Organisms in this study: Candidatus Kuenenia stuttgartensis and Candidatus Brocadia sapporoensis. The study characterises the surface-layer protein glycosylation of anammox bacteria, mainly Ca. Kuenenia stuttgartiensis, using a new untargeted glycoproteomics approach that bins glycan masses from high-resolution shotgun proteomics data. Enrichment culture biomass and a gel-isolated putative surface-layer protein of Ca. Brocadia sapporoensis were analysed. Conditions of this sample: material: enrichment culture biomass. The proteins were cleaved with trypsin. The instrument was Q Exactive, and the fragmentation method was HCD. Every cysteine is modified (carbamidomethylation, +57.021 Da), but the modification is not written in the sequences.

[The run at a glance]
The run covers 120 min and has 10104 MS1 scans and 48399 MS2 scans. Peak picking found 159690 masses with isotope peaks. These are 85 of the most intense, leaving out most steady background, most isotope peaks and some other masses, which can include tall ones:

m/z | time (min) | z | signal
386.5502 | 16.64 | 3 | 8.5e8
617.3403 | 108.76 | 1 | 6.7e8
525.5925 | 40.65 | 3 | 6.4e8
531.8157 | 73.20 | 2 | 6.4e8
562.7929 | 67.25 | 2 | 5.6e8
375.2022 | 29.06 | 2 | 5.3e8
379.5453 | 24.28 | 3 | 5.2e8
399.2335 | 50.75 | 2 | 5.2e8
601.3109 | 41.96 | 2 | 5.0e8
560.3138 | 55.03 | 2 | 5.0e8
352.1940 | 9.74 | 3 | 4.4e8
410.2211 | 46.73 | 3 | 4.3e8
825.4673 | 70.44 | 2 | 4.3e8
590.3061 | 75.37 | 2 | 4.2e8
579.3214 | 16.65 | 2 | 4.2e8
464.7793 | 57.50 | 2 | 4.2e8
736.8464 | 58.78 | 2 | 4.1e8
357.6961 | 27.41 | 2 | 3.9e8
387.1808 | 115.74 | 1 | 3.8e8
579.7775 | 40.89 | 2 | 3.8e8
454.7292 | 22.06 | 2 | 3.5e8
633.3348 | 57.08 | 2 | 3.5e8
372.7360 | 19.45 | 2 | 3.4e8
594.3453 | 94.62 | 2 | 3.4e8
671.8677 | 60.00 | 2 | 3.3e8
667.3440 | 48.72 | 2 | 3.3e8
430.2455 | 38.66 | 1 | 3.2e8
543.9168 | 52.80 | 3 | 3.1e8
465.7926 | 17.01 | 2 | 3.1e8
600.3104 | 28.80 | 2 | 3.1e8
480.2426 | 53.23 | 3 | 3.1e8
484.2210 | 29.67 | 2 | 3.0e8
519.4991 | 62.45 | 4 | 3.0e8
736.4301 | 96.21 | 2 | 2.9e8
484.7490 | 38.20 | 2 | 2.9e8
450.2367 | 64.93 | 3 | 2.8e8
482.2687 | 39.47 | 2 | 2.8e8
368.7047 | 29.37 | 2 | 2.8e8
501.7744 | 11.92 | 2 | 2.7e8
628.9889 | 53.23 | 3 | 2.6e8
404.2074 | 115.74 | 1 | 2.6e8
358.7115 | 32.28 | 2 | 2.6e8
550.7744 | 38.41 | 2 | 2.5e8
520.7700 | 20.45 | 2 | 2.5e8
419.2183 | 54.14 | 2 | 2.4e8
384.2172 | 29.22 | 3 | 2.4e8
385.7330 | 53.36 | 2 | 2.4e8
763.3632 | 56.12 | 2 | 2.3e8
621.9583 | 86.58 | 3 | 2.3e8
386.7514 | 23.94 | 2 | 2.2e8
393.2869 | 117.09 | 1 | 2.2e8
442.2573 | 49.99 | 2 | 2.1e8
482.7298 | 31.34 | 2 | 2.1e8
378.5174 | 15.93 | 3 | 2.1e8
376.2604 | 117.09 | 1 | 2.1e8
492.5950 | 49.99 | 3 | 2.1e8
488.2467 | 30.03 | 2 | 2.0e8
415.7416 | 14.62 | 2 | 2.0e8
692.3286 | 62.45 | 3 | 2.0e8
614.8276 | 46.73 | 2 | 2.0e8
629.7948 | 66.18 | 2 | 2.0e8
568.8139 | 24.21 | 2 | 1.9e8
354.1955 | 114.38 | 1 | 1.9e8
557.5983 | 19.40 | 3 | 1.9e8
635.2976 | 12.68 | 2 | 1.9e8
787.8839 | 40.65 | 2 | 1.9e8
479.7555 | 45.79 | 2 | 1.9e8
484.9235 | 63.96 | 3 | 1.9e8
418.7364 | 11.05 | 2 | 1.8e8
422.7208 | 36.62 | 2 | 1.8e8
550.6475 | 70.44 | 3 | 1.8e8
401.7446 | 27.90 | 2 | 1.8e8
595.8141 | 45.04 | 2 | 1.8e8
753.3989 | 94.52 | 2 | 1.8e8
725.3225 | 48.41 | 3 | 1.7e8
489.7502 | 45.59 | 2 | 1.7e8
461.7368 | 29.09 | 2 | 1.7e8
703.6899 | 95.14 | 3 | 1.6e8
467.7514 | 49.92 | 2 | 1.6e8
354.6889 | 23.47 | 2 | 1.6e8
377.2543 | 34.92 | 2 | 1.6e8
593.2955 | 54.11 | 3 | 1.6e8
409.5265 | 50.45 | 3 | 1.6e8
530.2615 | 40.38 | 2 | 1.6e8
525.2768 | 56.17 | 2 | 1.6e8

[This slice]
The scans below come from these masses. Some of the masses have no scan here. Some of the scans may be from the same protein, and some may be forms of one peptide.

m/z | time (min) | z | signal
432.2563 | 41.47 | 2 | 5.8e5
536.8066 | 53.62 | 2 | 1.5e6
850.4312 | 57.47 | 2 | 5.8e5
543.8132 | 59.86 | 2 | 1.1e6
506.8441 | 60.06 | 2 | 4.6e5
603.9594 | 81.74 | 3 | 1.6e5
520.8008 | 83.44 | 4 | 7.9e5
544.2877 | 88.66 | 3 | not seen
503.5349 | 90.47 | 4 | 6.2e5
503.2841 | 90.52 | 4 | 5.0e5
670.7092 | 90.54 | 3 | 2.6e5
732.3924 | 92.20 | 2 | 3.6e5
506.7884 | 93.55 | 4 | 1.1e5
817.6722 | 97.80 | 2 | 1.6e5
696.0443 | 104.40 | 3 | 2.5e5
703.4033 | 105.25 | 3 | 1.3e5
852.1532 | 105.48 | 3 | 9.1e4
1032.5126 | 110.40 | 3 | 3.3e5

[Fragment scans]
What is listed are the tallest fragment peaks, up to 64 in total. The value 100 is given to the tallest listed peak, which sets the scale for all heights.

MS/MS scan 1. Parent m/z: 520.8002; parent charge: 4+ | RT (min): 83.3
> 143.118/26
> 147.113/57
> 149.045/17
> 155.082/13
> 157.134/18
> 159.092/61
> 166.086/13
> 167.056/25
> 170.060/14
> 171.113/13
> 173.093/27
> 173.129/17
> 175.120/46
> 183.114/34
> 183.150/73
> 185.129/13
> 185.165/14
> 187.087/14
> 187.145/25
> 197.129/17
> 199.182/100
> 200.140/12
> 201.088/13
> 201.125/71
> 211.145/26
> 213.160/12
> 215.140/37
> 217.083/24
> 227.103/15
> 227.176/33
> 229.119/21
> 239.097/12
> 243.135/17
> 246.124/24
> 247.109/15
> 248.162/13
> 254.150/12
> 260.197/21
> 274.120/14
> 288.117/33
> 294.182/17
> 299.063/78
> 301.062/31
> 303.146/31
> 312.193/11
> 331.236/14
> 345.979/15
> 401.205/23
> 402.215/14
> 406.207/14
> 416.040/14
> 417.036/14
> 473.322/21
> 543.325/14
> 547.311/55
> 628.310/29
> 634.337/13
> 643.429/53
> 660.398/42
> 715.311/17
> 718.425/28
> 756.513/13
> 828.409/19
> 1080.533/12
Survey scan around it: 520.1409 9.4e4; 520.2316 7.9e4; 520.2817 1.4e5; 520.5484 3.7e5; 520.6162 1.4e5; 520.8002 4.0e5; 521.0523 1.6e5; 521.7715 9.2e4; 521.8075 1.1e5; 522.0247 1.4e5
Assignments: 147.113: y1, 199.182: a2, 227.176: b2, 260.197: y2, 331.236: y3, 547.311: y5, 660.398: y6
Call: LIELGHDKIDTALLSEAIK selected as M+1, probability 0.90
Protein: Uncharacterized protein (glpQ_2, A0A2C9CDT9, Kuenenia stuttgartiensis)

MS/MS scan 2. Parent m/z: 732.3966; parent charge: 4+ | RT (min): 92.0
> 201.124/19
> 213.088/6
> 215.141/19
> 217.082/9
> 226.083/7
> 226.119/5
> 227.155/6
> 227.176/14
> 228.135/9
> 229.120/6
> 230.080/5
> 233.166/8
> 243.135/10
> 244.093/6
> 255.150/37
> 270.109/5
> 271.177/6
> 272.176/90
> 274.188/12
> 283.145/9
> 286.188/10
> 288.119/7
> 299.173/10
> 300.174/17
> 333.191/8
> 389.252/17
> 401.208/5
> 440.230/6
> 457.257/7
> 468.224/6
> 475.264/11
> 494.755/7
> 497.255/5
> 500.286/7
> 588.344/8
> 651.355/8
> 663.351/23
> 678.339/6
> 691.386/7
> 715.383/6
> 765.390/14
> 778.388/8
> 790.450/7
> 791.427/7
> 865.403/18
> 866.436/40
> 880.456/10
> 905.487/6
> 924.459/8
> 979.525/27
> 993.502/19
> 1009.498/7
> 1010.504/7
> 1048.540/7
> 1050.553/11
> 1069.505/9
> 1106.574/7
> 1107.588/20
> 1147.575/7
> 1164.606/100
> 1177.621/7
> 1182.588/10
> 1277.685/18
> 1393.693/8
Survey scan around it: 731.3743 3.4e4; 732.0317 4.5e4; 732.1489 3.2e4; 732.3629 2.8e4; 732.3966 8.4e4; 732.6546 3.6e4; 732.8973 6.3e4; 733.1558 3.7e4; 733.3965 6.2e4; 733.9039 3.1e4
Assignments: 227.176: b2, 274.188: y2, 497.255: y8^2, 500.286: y4, 663.351: y5, 778.388: y6, 865.403: y7, 993.502: y8, 1106.574: y9, 1177.621: y10, 1393.693: y12
Call: LIELGHDKIDTALLSEAIKSDYPEVR selected as M+1, probability 0.90
Protein: Uncharacterized protein (glpQ_2, A0A2C9CDT9, Kuenenia stuttgartiensis)

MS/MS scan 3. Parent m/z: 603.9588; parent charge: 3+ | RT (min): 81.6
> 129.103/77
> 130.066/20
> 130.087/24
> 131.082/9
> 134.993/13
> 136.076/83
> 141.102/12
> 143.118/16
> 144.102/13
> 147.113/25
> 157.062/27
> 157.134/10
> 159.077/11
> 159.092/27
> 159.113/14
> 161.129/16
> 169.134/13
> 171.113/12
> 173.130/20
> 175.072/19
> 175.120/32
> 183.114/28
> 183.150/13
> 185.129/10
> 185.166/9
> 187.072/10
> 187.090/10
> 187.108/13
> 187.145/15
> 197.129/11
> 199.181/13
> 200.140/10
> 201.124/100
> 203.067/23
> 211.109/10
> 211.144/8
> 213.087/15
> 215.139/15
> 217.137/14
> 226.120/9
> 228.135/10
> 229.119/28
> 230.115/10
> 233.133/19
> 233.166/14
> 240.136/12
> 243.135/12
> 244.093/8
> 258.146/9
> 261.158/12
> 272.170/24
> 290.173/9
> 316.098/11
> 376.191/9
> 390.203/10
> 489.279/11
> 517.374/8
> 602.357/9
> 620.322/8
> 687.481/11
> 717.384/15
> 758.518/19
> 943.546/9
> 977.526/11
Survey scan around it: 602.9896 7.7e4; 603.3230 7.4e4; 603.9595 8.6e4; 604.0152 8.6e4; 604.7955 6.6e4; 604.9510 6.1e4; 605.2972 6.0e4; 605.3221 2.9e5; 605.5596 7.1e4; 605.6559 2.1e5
Assignments: 129.103: y1-H2O, 130.066: y2-NH3^2, 130.087: y1-NH3, 147.113: y1, 175.072: a2, 203.067: b2, 258.146: y2-H2O
Call: SDDSDLR[+14.0157]ETVMASLEK, probability 0.20 / SDDSDLRE[+14.0157]TVMASLEK, probability 0.05 / SDDSDLRETVMASLE[+14.0157]K, probability 0.05
Same sequence; the site is what is uncertain.
Protein: Uncharacterized protein (glpQ_2, A0A2C9CDT9, Kuenenia stuttgartiensis), if the peptide is right

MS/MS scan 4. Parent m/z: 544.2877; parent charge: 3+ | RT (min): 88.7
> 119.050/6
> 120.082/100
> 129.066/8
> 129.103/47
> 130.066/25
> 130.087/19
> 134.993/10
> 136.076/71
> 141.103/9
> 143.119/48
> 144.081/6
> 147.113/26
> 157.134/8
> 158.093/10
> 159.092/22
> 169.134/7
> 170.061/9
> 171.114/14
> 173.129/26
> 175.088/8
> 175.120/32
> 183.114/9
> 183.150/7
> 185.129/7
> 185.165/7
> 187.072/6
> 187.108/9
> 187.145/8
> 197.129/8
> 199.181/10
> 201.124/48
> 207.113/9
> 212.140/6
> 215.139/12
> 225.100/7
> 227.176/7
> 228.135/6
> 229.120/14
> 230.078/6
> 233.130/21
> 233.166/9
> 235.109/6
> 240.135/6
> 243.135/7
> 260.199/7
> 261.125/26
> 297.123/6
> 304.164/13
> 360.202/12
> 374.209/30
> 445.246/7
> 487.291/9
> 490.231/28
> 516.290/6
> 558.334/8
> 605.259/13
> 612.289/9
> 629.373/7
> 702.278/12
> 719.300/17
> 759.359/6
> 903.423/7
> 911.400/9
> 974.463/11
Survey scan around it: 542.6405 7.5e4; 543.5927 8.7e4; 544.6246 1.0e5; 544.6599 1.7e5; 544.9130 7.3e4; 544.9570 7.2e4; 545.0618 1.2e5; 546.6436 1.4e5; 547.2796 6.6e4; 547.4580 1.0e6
Assignments: 136.076: imm Y, 143.119: a2, 158.093: y1-NH3, 171.114: b2, 175.120: y1, 304.164: y2, 374.209: internal PYL, 490.231: y4, 558.334: internal PYLIA, 605.259: y5, 629.373: internal PYLIAA, 702.278: y6-NH3, 719.300: y6, 903.423: y8, 974.463: y9
Call: AVPYLIAALNDGEER, probability 0.99
Protein: Uncharacterized protein (glpQ_2, A0A2C9CDT9, Kuenenia stuttgartiensis)

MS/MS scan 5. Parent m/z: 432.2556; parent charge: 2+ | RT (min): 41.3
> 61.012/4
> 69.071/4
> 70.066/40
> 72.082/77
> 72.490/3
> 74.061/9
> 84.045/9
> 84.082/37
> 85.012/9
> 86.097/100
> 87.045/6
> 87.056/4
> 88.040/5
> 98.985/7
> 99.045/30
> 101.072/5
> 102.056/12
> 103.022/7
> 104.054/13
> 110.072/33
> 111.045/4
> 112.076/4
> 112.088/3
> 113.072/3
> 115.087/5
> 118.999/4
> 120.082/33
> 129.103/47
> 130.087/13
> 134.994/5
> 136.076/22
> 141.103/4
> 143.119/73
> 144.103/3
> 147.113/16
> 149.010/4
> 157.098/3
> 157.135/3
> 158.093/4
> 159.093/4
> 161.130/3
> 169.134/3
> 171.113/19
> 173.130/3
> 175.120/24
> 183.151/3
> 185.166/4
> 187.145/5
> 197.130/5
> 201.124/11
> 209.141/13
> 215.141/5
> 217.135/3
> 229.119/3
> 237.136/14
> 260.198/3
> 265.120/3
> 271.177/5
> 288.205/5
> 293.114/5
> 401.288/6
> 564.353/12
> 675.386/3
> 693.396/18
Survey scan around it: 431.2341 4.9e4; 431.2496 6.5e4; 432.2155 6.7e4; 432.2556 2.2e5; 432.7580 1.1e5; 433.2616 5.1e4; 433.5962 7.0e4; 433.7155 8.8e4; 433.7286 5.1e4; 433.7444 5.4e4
Assignments: 72.082: imm V, 84.045: imm E-H2O, 86.097: imm L/I, 102.056: imm E, 112.088: imm R-NH3, 136.076: imm Y, 143.119: a2, 158.093: y1-NH3, 171.113: b2, 175.120: y1, 201.124: internal VE-CO, 229.119: internal VE, 265.120: internal EY-CO, 271.177: y2-NH3, 288.205: y2, 293.114: internal EY, 401.288: y3, 564.353: y4, 675.386: y5-H2O, 693.396: y5
Call: AVEYLIR, probability 0.99
Protein: Uncharacterized protein (glpQ_2, A0A2C9CDT9, Kuenenia stuttgartiensis)

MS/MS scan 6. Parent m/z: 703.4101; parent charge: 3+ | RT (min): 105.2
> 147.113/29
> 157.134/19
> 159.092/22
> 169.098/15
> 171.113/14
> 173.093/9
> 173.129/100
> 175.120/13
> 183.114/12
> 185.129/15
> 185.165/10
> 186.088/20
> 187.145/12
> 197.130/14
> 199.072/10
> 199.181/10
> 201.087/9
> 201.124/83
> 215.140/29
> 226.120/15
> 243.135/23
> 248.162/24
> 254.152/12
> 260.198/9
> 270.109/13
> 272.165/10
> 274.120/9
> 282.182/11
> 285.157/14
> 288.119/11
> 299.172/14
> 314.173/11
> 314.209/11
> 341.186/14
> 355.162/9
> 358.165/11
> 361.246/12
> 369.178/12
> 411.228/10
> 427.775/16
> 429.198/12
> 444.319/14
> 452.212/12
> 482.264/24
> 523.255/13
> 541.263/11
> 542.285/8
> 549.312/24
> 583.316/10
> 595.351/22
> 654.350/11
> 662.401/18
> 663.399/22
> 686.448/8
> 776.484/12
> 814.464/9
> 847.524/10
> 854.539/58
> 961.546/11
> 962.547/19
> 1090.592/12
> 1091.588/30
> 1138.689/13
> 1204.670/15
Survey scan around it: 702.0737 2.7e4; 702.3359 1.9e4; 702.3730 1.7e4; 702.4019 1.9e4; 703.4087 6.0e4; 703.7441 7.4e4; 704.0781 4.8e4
Assignments: 147.113: y1, 187.145: y3^2, 199.072: b2-H2O, 260.198: y2, 270.109: b3-H2O, 282.182: internal LPA, 285.157: internal IGN, 288.119: b3, 299.172: internal LGQ, 314.173: internal AIE, 369.178: b4-H2O, 411.228: internal PAIE, 427.775: y8^2, 444.319: y4, 482.264: internal PAIEA, 541.263: b6-H2O, 595.351: internal PAIEAL, 654.350: b7-H2O, 686.448: y6, 854.539: y8, 1138.689: y11
Call: ESAVTALGQIGNLPAIEALIK, probability 0.90
Protein: Uncharacterized protein (glpQ_2, A0A2C9CDT9, Kuenenia stuttgartiensis)
Probably co-isolated: SLIEDAILGMITK [z=2] - 201.124: b2, 248.162: y2, 314.209: b3, 361.246: y3, 549.312: y5, 961.546: y9, 1090.592: y10

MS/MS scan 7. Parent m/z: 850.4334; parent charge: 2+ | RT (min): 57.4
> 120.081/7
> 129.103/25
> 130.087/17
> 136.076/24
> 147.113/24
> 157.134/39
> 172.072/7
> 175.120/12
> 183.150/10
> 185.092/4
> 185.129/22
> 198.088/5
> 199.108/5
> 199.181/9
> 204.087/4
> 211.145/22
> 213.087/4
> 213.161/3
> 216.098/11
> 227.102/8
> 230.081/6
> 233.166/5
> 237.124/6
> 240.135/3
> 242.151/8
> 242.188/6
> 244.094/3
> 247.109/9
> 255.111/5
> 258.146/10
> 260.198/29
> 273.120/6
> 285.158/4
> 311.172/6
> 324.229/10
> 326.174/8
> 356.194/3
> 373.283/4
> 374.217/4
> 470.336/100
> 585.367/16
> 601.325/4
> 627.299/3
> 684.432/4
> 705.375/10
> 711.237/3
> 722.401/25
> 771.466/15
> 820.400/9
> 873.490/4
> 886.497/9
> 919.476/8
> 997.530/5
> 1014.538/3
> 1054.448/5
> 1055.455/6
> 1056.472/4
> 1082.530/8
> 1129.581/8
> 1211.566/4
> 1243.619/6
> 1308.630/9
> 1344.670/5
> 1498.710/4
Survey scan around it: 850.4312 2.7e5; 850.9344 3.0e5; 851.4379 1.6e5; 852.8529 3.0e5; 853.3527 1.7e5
Assignments: 129.103: y1-H2O, 130.087: y1-NH3, 147.113: y1, 157.134: a2, 172.072: internal GN, 183.150: internal PL-CO, 185.092: internal DP-CO, 185.129: b2, 198.088: internal NT-H2O, 211.145: internal PL, 213.087: internal DP, 216.098: internal NT, 242.151: b3, 242.188: y2-H2O, 244.094: internal DQ, 255.111: internal GNT-H2O, 260.198: y2, 273.120: internal GNT, 285.158: internal LGN, 324.229: internal PLI, 326.174: internal DPL, 356.194: b4, 373.283: y3, 470.336: y4, 585.367: y5, 684.432: y6, 771.466: y7, 886.497: y8, 997.530: y9-NH3, 1129.581: y10, 1243.619: y11, 1344.670: y12, 1498.710: y14-NH3
Call: ALGNTNDQDSVDPLIK, probability 0.99
Protein: Uncharacterized protein (glpQ_2, A0A2C9CDT9, Kuenenia stuttgartiensis)

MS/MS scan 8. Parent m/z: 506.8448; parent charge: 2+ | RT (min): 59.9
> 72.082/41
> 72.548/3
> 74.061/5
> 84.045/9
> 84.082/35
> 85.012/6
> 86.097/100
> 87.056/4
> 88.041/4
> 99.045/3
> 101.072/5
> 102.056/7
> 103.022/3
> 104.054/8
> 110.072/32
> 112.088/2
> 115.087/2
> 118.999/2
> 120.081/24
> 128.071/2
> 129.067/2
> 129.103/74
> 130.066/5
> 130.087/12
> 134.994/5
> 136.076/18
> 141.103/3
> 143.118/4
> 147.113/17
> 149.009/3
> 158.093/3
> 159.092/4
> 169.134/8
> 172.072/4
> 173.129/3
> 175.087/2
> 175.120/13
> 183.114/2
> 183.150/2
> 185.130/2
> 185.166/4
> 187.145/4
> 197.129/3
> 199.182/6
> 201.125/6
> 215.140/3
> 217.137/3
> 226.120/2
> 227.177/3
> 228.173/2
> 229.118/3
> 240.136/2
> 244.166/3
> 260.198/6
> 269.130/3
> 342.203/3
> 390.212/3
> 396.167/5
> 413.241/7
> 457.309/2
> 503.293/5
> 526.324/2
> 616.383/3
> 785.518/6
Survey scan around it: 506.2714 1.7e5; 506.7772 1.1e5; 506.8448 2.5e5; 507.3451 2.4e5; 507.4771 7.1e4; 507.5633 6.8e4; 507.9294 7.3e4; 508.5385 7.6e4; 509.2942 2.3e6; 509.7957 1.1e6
Assignments: 72.082: imm V, 84.082: imm K-NH3, 86.097: imm L/I, 88.041: imm D, 129.103: y1-H2O, 130.087: y1-NH3, 147.113: y1, 228.173: b2, 260.198: y2, 342.203: internal DLI, 413.241: internal DLIA, 457.309: y8^2, 785.518: y7
Call: VKDLIALLK, probability 0.98
Protein: Uncharacterized protein (glpQ_2, A0A2C9CDT9, Kuenenia stuttgartiensis)

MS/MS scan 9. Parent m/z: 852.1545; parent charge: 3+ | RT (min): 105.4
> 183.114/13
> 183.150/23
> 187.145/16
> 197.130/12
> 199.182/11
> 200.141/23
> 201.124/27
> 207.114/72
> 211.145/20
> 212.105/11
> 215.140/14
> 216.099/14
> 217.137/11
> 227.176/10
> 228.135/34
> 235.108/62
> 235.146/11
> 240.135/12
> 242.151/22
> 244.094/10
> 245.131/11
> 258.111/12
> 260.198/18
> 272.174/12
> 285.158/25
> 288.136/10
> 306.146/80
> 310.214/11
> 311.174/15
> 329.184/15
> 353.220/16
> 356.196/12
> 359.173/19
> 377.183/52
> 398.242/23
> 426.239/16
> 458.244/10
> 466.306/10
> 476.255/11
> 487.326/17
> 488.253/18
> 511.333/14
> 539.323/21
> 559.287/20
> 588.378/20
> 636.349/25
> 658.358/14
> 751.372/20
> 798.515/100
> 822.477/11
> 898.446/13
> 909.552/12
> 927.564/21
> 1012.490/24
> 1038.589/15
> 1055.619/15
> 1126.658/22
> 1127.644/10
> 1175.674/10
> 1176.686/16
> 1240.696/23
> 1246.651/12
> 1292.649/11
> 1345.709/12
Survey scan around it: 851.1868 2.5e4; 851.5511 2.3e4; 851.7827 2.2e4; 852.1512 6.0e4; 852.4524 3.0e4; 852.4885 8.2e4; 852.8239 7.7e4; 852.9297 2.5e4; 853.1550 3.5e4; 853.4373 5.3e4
Assignments: 183.114: internal SL-H2O, 183.150: internal PL-CO, 187.145: y3^2, 197.130: internal LT-H2O, 199.182: internal LL-CO, 200.141: internal LN-CO, 201.124: internal SL, 207.114: a2, 211.145: internal PL, 215.140: internal LT, 216.099: internal TN, 227.176: internal LL, 228.135: internal LN, 235.108: b2, 242.151: internal LQ, 258.111: internal QE, 260.198: y2, 285.158: internal GLN, 288.136: b3-H2O, 306.146: b3, 311.174: internal LTN-H2O, 329.184: internal LTN, 356.196: internal NLQ, 359.173: b4-H2O, 377.183: b4, 398.242: internal LGLN, 426.239: internal PLTN, 458.244: b5-H2O, 476.255: b5, 487.326: y4, 539.323: internal PLTNI, 588.378: y5, 658.358: b7-H2O, 798.515: y7, 909.552: y8-H2O, 927.564: y8, 1038.589: y9-NH3, 1055.619: y9, 1126.658: y10, 1240.696: y11
Call: SFAAVSLLGLNLQNAQEPLTNILK, probability 0.99
Protein: Uncharacterized protein (glpQ_2, A0A2C9CDT9, Kuenenia stuttgartiensis)

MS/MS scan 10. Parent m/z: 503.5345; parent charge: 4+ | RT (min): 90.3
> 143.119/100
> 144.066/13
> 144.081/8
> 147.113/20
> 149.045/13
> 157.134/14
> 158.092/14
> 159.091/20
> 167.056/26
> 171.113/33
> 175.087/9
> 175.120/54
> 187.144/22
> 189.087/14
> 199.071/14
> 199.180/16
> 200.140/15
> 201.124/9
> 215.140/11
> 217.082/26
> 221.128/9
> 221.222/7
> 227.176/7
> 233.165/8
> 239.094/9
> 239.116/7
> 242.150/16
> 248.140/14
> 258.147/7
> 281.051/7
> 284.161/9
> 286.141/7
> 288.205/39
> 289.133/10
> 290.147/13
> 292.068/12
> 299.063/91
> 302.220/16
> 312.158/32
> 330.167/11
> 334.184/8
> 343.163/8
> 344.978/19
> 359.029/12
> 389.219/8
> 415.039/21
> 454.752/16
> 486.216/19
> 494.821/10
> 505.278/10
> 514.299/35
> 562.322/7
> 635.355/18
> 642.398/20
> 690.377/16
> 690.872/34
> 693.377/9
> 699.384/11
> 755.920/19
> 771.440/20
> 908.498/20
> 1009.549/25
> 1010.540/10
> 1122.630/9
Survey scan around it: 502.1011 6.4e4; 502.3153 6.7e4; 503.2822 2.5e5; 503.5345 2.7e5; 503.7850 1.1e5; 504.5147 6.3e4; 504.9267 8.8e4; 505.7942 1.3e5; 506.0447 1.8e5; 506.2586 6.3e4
Assignments: 143.119: a2, 158.092: y1-NH3, 171.113: b2, 175.120: y1, 187.144: internal TL-CO, 189.087: internal DT-CO, 199.071: internal DT-H2O, 199.180: internal LI-CO, 215.140: internal TL, 217.082: internal DT, 227.176: internal LI, 239.116: internal TH, 242.150: internal IQ, 258.147: a3, 286.141: b3, 288.205: y2, 312.158: internal DTL-H2O, 330.167: internal DTL, 389.219: internal IQF, 454.752: y7^2, 505.278: y8^2, 514.299: y4, 635.355: y10^2, 642.398: y5, 690.377: y11-H2O^2, 690.872: y11-NH3^2, 699.384: y11^2, 755.920: y12^2, 771.440: y6, 908.498: y7, 1009.549: y8, 1122.630: y9
Call: AVDTLIQFLTHEKPEIR selected as M+1, probability 0.99
Protein: Uncharacterized protein (glpQ_2, A0A2C9CDT9, Kuenenia stuttgartiensis)

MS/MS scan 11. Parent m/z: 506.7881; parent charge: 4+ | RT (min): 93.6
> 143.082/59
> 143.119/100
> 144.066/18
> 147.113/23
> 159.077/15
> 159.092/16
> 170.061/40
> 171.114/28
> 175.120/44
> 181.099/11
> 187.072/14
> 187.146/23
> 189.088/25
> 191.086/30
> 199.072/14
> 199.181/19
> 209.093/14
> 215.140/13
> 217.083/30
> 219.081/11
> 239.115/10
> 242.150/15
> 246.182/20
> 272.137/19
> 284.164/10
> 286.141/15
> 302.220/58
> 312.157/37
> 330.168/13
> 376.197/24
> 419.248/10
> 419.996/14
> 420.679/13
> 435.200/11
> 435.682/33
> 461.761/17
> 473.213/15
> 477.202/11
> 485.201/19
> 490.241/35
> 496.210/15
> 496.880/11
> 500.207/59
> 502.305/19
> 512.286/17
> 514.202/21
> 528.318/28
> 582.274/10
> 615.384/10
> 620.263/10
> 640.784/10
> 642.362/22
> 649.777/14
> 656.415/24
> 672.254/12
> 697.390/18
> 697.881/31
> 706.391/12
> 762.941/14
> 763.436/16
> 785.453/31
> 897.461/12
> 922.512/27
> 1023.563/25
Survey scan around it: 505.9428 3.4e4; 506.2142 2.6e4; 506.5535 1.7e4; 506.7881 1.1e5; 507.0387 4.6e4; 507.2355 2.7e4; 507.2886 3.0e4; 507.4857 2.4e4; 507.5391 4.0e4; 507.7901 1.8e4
Assignments: 143.119: a2, 171.114: b2, 175.120: y1, 286.141: b3, 312.157: internal DTL-H2O, 330.168: internal DTL, 461.761: y7^2, 502.305: internal LIQF, 512.286: y8^2, 528.318: y4, 642.362: y10^2, 656.415: y5, 697.390: y11-H2O^2, 697.881: y11-NH3^2, 706.391: y11^2, 762.941: y12^2, 763.436: y12^2 isotope, 785.453: y6, 922.512: y7, 1023.563: y8
Call: AVDTLIQFLTHEKPE[+14.0157]IR, probability 0.70 / AVDTLIQFLTHEKPEIR[+14.0157], probability 0.10
Same sequence; the site is what is uncertain.
Protein: Uncharacterized protein (glpQ_2, A0A2C9CDT9, Kuenenia stuttgartiensis), if the peptide is right

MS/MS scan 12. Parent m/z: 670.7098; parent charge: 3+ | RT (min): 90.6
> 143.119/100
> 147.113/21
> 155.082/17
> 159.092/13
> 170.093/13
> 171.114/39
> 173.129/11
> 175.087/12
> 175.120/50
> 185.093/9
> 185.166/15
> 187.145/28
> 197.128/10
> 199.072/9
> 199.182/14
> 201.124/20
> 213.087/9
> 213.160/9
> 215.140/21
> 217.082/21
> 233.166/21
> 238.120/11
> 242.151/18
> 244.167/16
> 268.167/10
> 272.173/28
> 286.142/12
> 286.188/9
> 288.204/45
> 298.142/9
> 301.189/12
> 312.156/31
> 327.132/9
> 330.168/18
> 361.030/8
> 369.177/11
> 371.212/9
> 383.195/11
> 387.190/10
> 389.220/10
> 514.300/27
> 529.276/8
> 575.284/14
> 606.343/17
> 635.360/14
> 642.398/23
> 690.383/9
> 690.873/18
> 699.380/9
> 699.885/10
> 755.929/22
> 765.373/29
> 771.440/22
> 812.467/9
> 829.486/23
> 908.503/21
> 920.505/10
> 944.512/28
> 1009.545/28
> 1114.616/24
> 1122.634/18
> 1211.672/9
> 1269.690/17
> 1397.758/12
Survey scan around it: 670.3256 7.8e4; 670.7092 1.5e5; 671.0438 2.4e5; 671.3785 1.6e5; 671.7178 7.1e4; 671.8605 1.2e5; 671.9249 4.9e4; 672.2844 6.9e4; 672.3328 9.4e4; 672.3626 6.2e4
Assignments: 143.119: a2, 171.114: b2, 175.120: y1, 187.145: internal TL-CO, 197.128: internal TL-H2O, 199.072: internal DT-H2O, 215.140: internal TL, 217.082: internal DT, 242.151: internal IQ, 286.142: b3, 288.204: y2, 312.156: internal DTL-H2O, 330.168: internal DTL, 369.177: b4-H2O, 387.190: b4, 389.220: internal IQF, 514.300: y4, 635.360: y10^2, 642.398: y5, 690.383: y11-H2O^2, 690.873: y11-NH3^2, 699.380: y11^2, 699.885: y11^2 isotope, 755.929: y12^2, 771.440: y6, 812.467: y13^2, 908.503: y7, 920.505: y15^2, 1009.545: y8, 1122.634: y9, 1269.690: y10, 1397.758: y11
Call: AVDTLIQFLTHEKPEIR, probability 0.99
Protein: Uncharacterized protein (glpQ_2, A0A2C9CDT9, Kuenenia stuttgartiensis)

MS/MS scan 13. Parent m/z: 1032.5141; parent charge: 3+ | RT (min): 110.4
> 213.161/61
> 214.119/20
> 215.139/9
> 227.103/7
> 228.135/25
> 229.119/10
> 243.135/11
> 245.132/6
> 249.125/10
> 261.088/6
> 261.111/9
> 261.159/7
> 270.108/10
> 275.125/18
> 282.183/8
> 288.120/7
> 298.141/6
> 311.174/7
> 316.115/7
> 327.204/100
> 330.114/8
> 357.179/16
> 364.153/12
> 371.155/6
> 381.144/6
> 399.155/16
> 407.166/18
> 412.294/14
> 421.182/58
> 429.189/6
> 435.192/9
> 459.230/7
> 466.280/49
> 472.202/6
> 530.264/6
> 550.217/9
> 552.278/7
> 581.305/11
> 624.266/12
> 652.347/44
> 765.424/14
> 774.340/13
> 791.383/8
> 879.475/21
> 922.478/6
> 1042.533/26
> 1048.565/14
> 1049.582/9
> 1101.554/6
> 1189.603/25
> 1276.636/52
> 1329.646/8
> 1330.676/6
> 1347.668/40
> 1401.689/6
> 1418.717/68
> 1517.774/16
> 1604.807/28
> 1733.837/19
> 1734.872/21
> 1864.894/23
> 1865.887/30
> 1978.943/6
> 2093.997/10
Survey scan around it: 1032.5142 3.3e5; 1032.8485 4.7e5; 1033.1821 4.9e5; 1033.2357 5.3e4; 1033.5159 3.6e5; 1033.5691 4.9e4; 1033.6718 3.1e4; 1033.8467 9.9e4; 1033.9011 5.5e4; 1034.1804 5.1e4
Assignments: 213.161: b2, 214.119: internal VN, 215.139: internal IE-CO, 228.135: internal NI, 229.119: internal DI, 243.135: internal IE, 245.132: internal IM, 249.125: internal TF, 270.108: internal DAT-H2O, 288.120: internal DAT, 316.115: internal EDA, 327.204: b3, 357.179: internal NIE, 364.153: internal TFD, 466.280: y3, 472.202: internal NIED, 581.305: y4, 652.347: y5, 765.424: y6, 879.475: y7, 1042.533: y8, 1189.603: y9, 1276.636: y10, 1329.646: y11-H2O, 1347.668: y11, 1401.689: y12-NH3, 1418.717: y12, 1517.774: y13, 1604.807: y14, 1733.837: y15, 1864.894: y16, 1865.887: y16 isotope
Call: LVNIEDATFDIMESVAASFYNIADYKR, probability 0.99
Protein: Uncharacterized protein (glpQ_2, A0A2C9CDT9, Kuenenia stuttgartiensis)

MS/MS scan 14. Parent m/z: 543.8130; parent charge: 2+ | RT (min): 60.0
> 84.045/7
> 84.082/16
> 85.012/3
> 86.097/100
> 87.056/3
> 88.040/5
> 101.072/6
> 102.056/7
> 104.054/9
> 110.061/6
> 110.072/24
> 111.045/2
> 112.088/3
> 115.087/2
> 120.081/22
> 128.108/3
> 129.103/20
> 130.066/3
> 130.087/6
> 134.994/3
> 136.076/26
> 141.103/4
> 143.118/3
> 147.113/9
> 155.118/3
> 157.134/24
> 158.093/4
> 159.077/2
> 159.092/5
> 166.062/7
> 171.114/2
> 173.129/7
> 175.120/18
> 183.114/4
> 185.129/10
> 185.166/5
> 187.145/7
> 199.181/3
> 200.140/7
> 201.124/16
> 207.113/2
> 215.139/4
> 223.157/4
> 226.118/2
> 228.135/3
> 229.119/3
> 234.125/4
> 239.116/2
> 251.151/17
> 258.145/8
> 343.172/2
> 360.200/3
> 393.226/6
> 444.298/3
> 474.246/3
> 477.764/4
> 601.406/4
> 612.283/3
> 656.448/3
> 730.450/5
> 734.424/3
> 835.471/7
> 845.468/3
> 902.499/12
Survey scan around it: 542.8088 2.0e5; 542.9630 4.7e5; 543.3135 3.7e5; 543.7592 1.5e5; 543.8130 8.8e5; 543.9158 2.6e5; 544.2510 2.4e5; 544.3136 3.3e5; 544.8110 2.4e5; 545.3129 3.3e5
Assignments: no ion series assigned
Call: no confident match

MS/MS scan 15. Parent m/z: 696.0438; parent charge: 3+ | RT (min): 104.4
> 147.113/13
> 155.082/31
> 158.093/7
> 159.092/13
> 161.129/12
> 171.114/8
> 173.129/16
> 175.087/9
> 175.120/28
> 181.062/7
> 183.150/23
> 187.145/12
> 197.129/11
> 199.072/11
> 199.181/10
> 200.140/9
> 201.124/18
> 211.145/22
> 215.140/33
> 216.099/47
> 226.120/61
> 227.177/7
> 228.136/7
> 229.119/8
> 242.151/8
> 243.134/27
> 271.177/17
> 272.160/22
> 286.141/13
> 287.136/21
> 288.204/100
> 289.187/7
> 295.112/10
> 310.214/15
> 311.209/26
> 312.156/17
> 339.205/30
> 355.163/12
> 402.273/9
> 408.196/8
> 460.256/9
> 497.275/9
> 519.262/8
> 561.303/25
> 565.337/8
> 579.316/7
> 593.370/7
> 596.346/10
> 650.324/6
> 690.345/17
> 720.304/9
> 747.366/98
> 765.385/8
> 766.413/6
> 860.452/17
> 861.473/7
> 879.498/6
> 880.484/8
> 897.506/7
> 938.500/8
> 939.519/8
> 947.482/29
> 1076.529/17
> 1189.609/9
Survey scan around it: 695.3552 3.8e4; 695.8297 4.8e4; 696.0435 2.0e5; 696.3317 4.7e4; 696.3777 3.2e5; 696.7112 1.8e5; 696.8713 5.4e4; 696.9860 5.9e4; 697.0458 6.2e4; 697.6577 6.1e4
Assignments: 158.093: y1-NH3, 171.114: internal LG, 173.129: internal SL-CO, 175.120: y1, 183.150: internal PI-CO, 187.145: internal TI-CO, 197.129: internal TI-H2O, 199.072: b2-NH3, 199.181: internal II-CO, 201.124: internal SL, 211.145: internal PI, 215.140: internal TI, 216.099: b2, 227.177: internal II, 229.119: internal DL, 243.134: internal IE, 271.177: y2-NH3, 286.141: internal GDL, 287.136: b3, 288.204: y2, 310.214: internal PIV, 460.256: y4, 497.275: b5, 561.303: y5, 579.316: b6-NH3, 596.346: b6, 690.345: y6, 747.366: y7, 766.413: b8-H2O, 860.452: y8, 879.498: b9-H2O, 880.484: b9-NH3, 897.506: b9, 947.482: y9, 1076.529: y10, 1189.609: y11
Call: TNAPIVSTIIESLGETGDLR, probability 0.99
Protein: Uncharacterized protein (glpQ_2, A0A2C9CDT9, Kuenenia stuttgartiensis)

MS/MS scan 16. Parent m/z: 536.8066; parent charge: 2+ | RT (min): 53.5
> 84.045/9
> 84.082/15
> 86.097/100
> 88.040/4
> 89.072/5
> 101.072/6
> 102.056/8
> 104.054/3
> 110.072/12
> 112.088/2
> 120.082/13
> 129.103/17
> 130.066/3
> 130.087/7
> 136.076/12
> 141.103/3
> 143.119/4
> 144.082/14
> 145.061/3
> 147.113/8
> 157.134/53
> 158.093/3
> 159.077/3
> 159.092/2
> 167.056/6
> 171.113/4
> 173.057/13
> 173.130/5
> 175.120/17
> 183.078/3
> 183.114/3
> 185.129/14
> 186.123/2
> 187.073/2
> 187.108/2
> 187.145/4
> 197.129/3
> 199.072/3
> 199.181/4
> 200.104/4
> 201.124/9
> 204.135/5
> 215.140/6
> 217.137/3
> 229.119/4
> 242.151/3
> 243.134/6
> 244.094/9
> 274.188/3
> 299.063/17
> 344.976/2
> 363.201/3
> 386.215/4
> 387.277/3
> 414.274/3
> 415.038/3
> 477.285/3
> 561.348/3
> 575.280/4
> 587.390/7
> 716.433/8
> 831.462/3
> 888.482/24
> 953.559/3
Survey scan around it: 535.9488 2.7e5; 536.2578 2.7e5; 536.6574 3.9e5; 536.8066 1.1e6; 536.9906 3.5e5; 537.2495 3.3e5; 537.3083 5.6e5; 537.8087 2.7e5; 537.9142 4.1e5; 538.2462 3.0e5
Assignments: 84.045: imm E-H2O, 86.097: imm L/I, 88.040: imm D, 102.056: imm E, 112.088: imm R-NH3, 143.119: internal LG-CO, 145.061: internal GD-CO, 157.134: a2, 158.093: y1-NH3, 171.113: internal LG, 173.057: internal GD, 173.130: internal SL-CO, 175.120: y1, 183.114: internal SL-H2O, 185.129: b2, 201.124: internal SL, 242.151: b3, 274.188: y2, 387.277: y3, 587.390: y5, 716.433: y6, 831.462: y7, 888.482: y8
Call: ALGDESLIVR, probability 0.99
Protein: Uncharacterized protein (glpQ_2, A0A2C9CDT9, Kuenenia stuttgartiensis)

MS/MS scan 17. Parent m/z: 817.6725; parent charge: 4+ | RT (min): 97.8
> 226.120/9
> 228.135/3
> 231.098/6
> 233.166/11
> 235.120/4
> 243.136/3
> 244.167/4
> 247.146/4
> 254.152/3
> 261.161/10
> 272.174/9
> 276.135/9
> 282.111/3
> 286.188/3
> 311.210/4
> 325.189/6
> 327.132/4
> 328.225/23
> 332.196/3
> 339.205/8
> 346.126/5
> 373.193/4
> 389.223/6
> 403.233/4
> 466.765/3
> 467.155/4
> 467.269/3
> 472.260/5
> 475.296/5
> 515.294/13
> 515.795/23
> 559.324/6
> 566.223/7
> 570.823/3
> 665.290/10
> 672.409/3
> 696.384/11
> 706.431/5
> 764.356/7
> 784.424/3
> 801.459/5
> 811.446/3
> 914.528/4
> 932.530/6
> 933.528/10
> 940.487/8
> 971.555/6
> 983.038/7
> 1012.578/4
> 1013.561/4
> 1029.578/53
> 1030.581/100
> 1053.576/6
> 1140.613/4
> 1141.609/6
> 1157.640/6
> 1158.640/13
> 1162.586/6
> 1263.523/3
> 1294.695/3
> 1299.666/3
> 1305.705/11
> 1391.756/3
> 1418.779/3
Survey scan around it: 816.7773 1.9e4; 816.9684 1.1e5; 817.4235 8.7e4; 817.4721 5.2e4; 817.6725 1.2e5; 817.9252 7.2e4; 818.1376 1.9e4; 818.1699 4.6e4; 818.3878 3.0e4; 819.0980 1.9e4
Assignments: 228.135: internal LGG, 231.098: b2, 325.189: internal PNL, 327.132: internal DPN, 332.196: y3, 346.126: b3, 403.233: y4, 559.324: y6, 570.823: y11-NH3^2, 672.409: y7, 784.424: y8-NH3, 801.459: y8, 914.528: y9, 983.038: y18^2, 1030.581: y19-H2O^2
Call: TEDPNLGGEEFLPHFQALNDKIEIGVANAK selected as M+1, probability 0.85
Protein: Uncharacterized protein (glpQ_2, A0A2C9CDT9, Kuenenia stuttgartiensis)

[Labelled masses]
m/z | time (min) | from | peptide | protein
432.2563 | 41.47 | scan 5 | AVEYLIR | Uncharacterized protein (A0A2C9CDT9)
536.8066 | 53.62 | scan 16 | ALGDESLIVR | Uncharacterized protein (A0A2C9CDT9)
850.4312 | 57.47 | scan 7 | ALGNTNDQDSVDPLIK | Uncharacterized protein (A0A2C9CDT9)
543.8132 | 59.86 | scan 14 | no label | -
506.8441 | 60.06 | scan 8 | VKDLIALLK | Uncharacterized protein (A0A2C9CDT9)
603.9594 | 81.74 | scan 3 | SDDSDLR[+14.0157]ETVMASLEK (only a guess) | Uncharacterized protein (A0A2C9CDT9), if the peptide is right
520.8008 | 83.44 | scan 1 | LIELGHDKIDTALLSEAIK selected as M+1 | Uncharacterized protein (A0A2C9CDT9)
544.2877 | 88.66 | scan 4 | AVPYLIAALNDGEER | Uncharacterized protein (A0A2C9CDT9)
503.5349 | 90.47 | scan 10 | AVDTLIQFLTHEKPEIR selected as M+1 | Uncharacterized protein (A0A2C9CDT9)
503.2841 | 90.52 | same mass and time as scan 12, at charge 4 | AVDTLIQFLTHEKPEIR | Uncharacterized protein (A0A2C9CDT9)
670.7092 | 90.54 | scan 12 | AVDTLIQFLTHEKPEIR | Uncharacterized protein (A0A2C9CDT9)
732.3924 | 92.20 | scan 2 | LIELGHDKIDTALLSEAIKSDYPEVR selected as M+1 | Uncharacterized protein (A0A2C9CDT9)
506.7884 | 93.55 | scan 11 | AVDTLIQFLTHEKPE[+14.0157]IR (uncertain) | Uncharacterized protein (A0A2C9CDT9), if the peptide is right
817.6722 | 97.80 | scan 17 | TEDPNLGGEEFLPHFQALNDKIEIGVANAK selected as M+1 | Uncharacterized protein (A0A2C9CDT9)
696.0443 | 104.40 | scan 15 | TNAPIVSTIIESLGETGDLR | Uncharacterized protein (A0A2C9CDT9)
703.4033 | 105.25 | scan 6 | ESAVTALGQIGNLPAIEALIK | Uncharacterized protein (A0A2C9CDT9)
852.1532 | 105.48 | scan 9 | SFAAVSLLGLNLQNAQEPLTNILK | Uncharacterized protein (A0A2C9CDT9)
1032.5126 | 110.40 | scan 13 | LVNIEDATFDIMESVAASFYNIADYKR | Uncharacterized protein (A0A2C9CDT9)

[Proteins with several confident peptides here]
- Scans 1, 2, 4, 5, 6, 7, 8, 9, 10, 12, 13, 15, 16 and 17: 13 peptides of Uncharacterized protein (glpQ_2, A0A2C9CDT9, Kuenenia stuttgartiensis). These scans cover residues 66-89, 113-119, 168-183, 263-288, 341-350, 377-413, 428-442, 476-496, 513-539 and 653-691 of its 691 residues. Scans 3 and 11 may belong here too.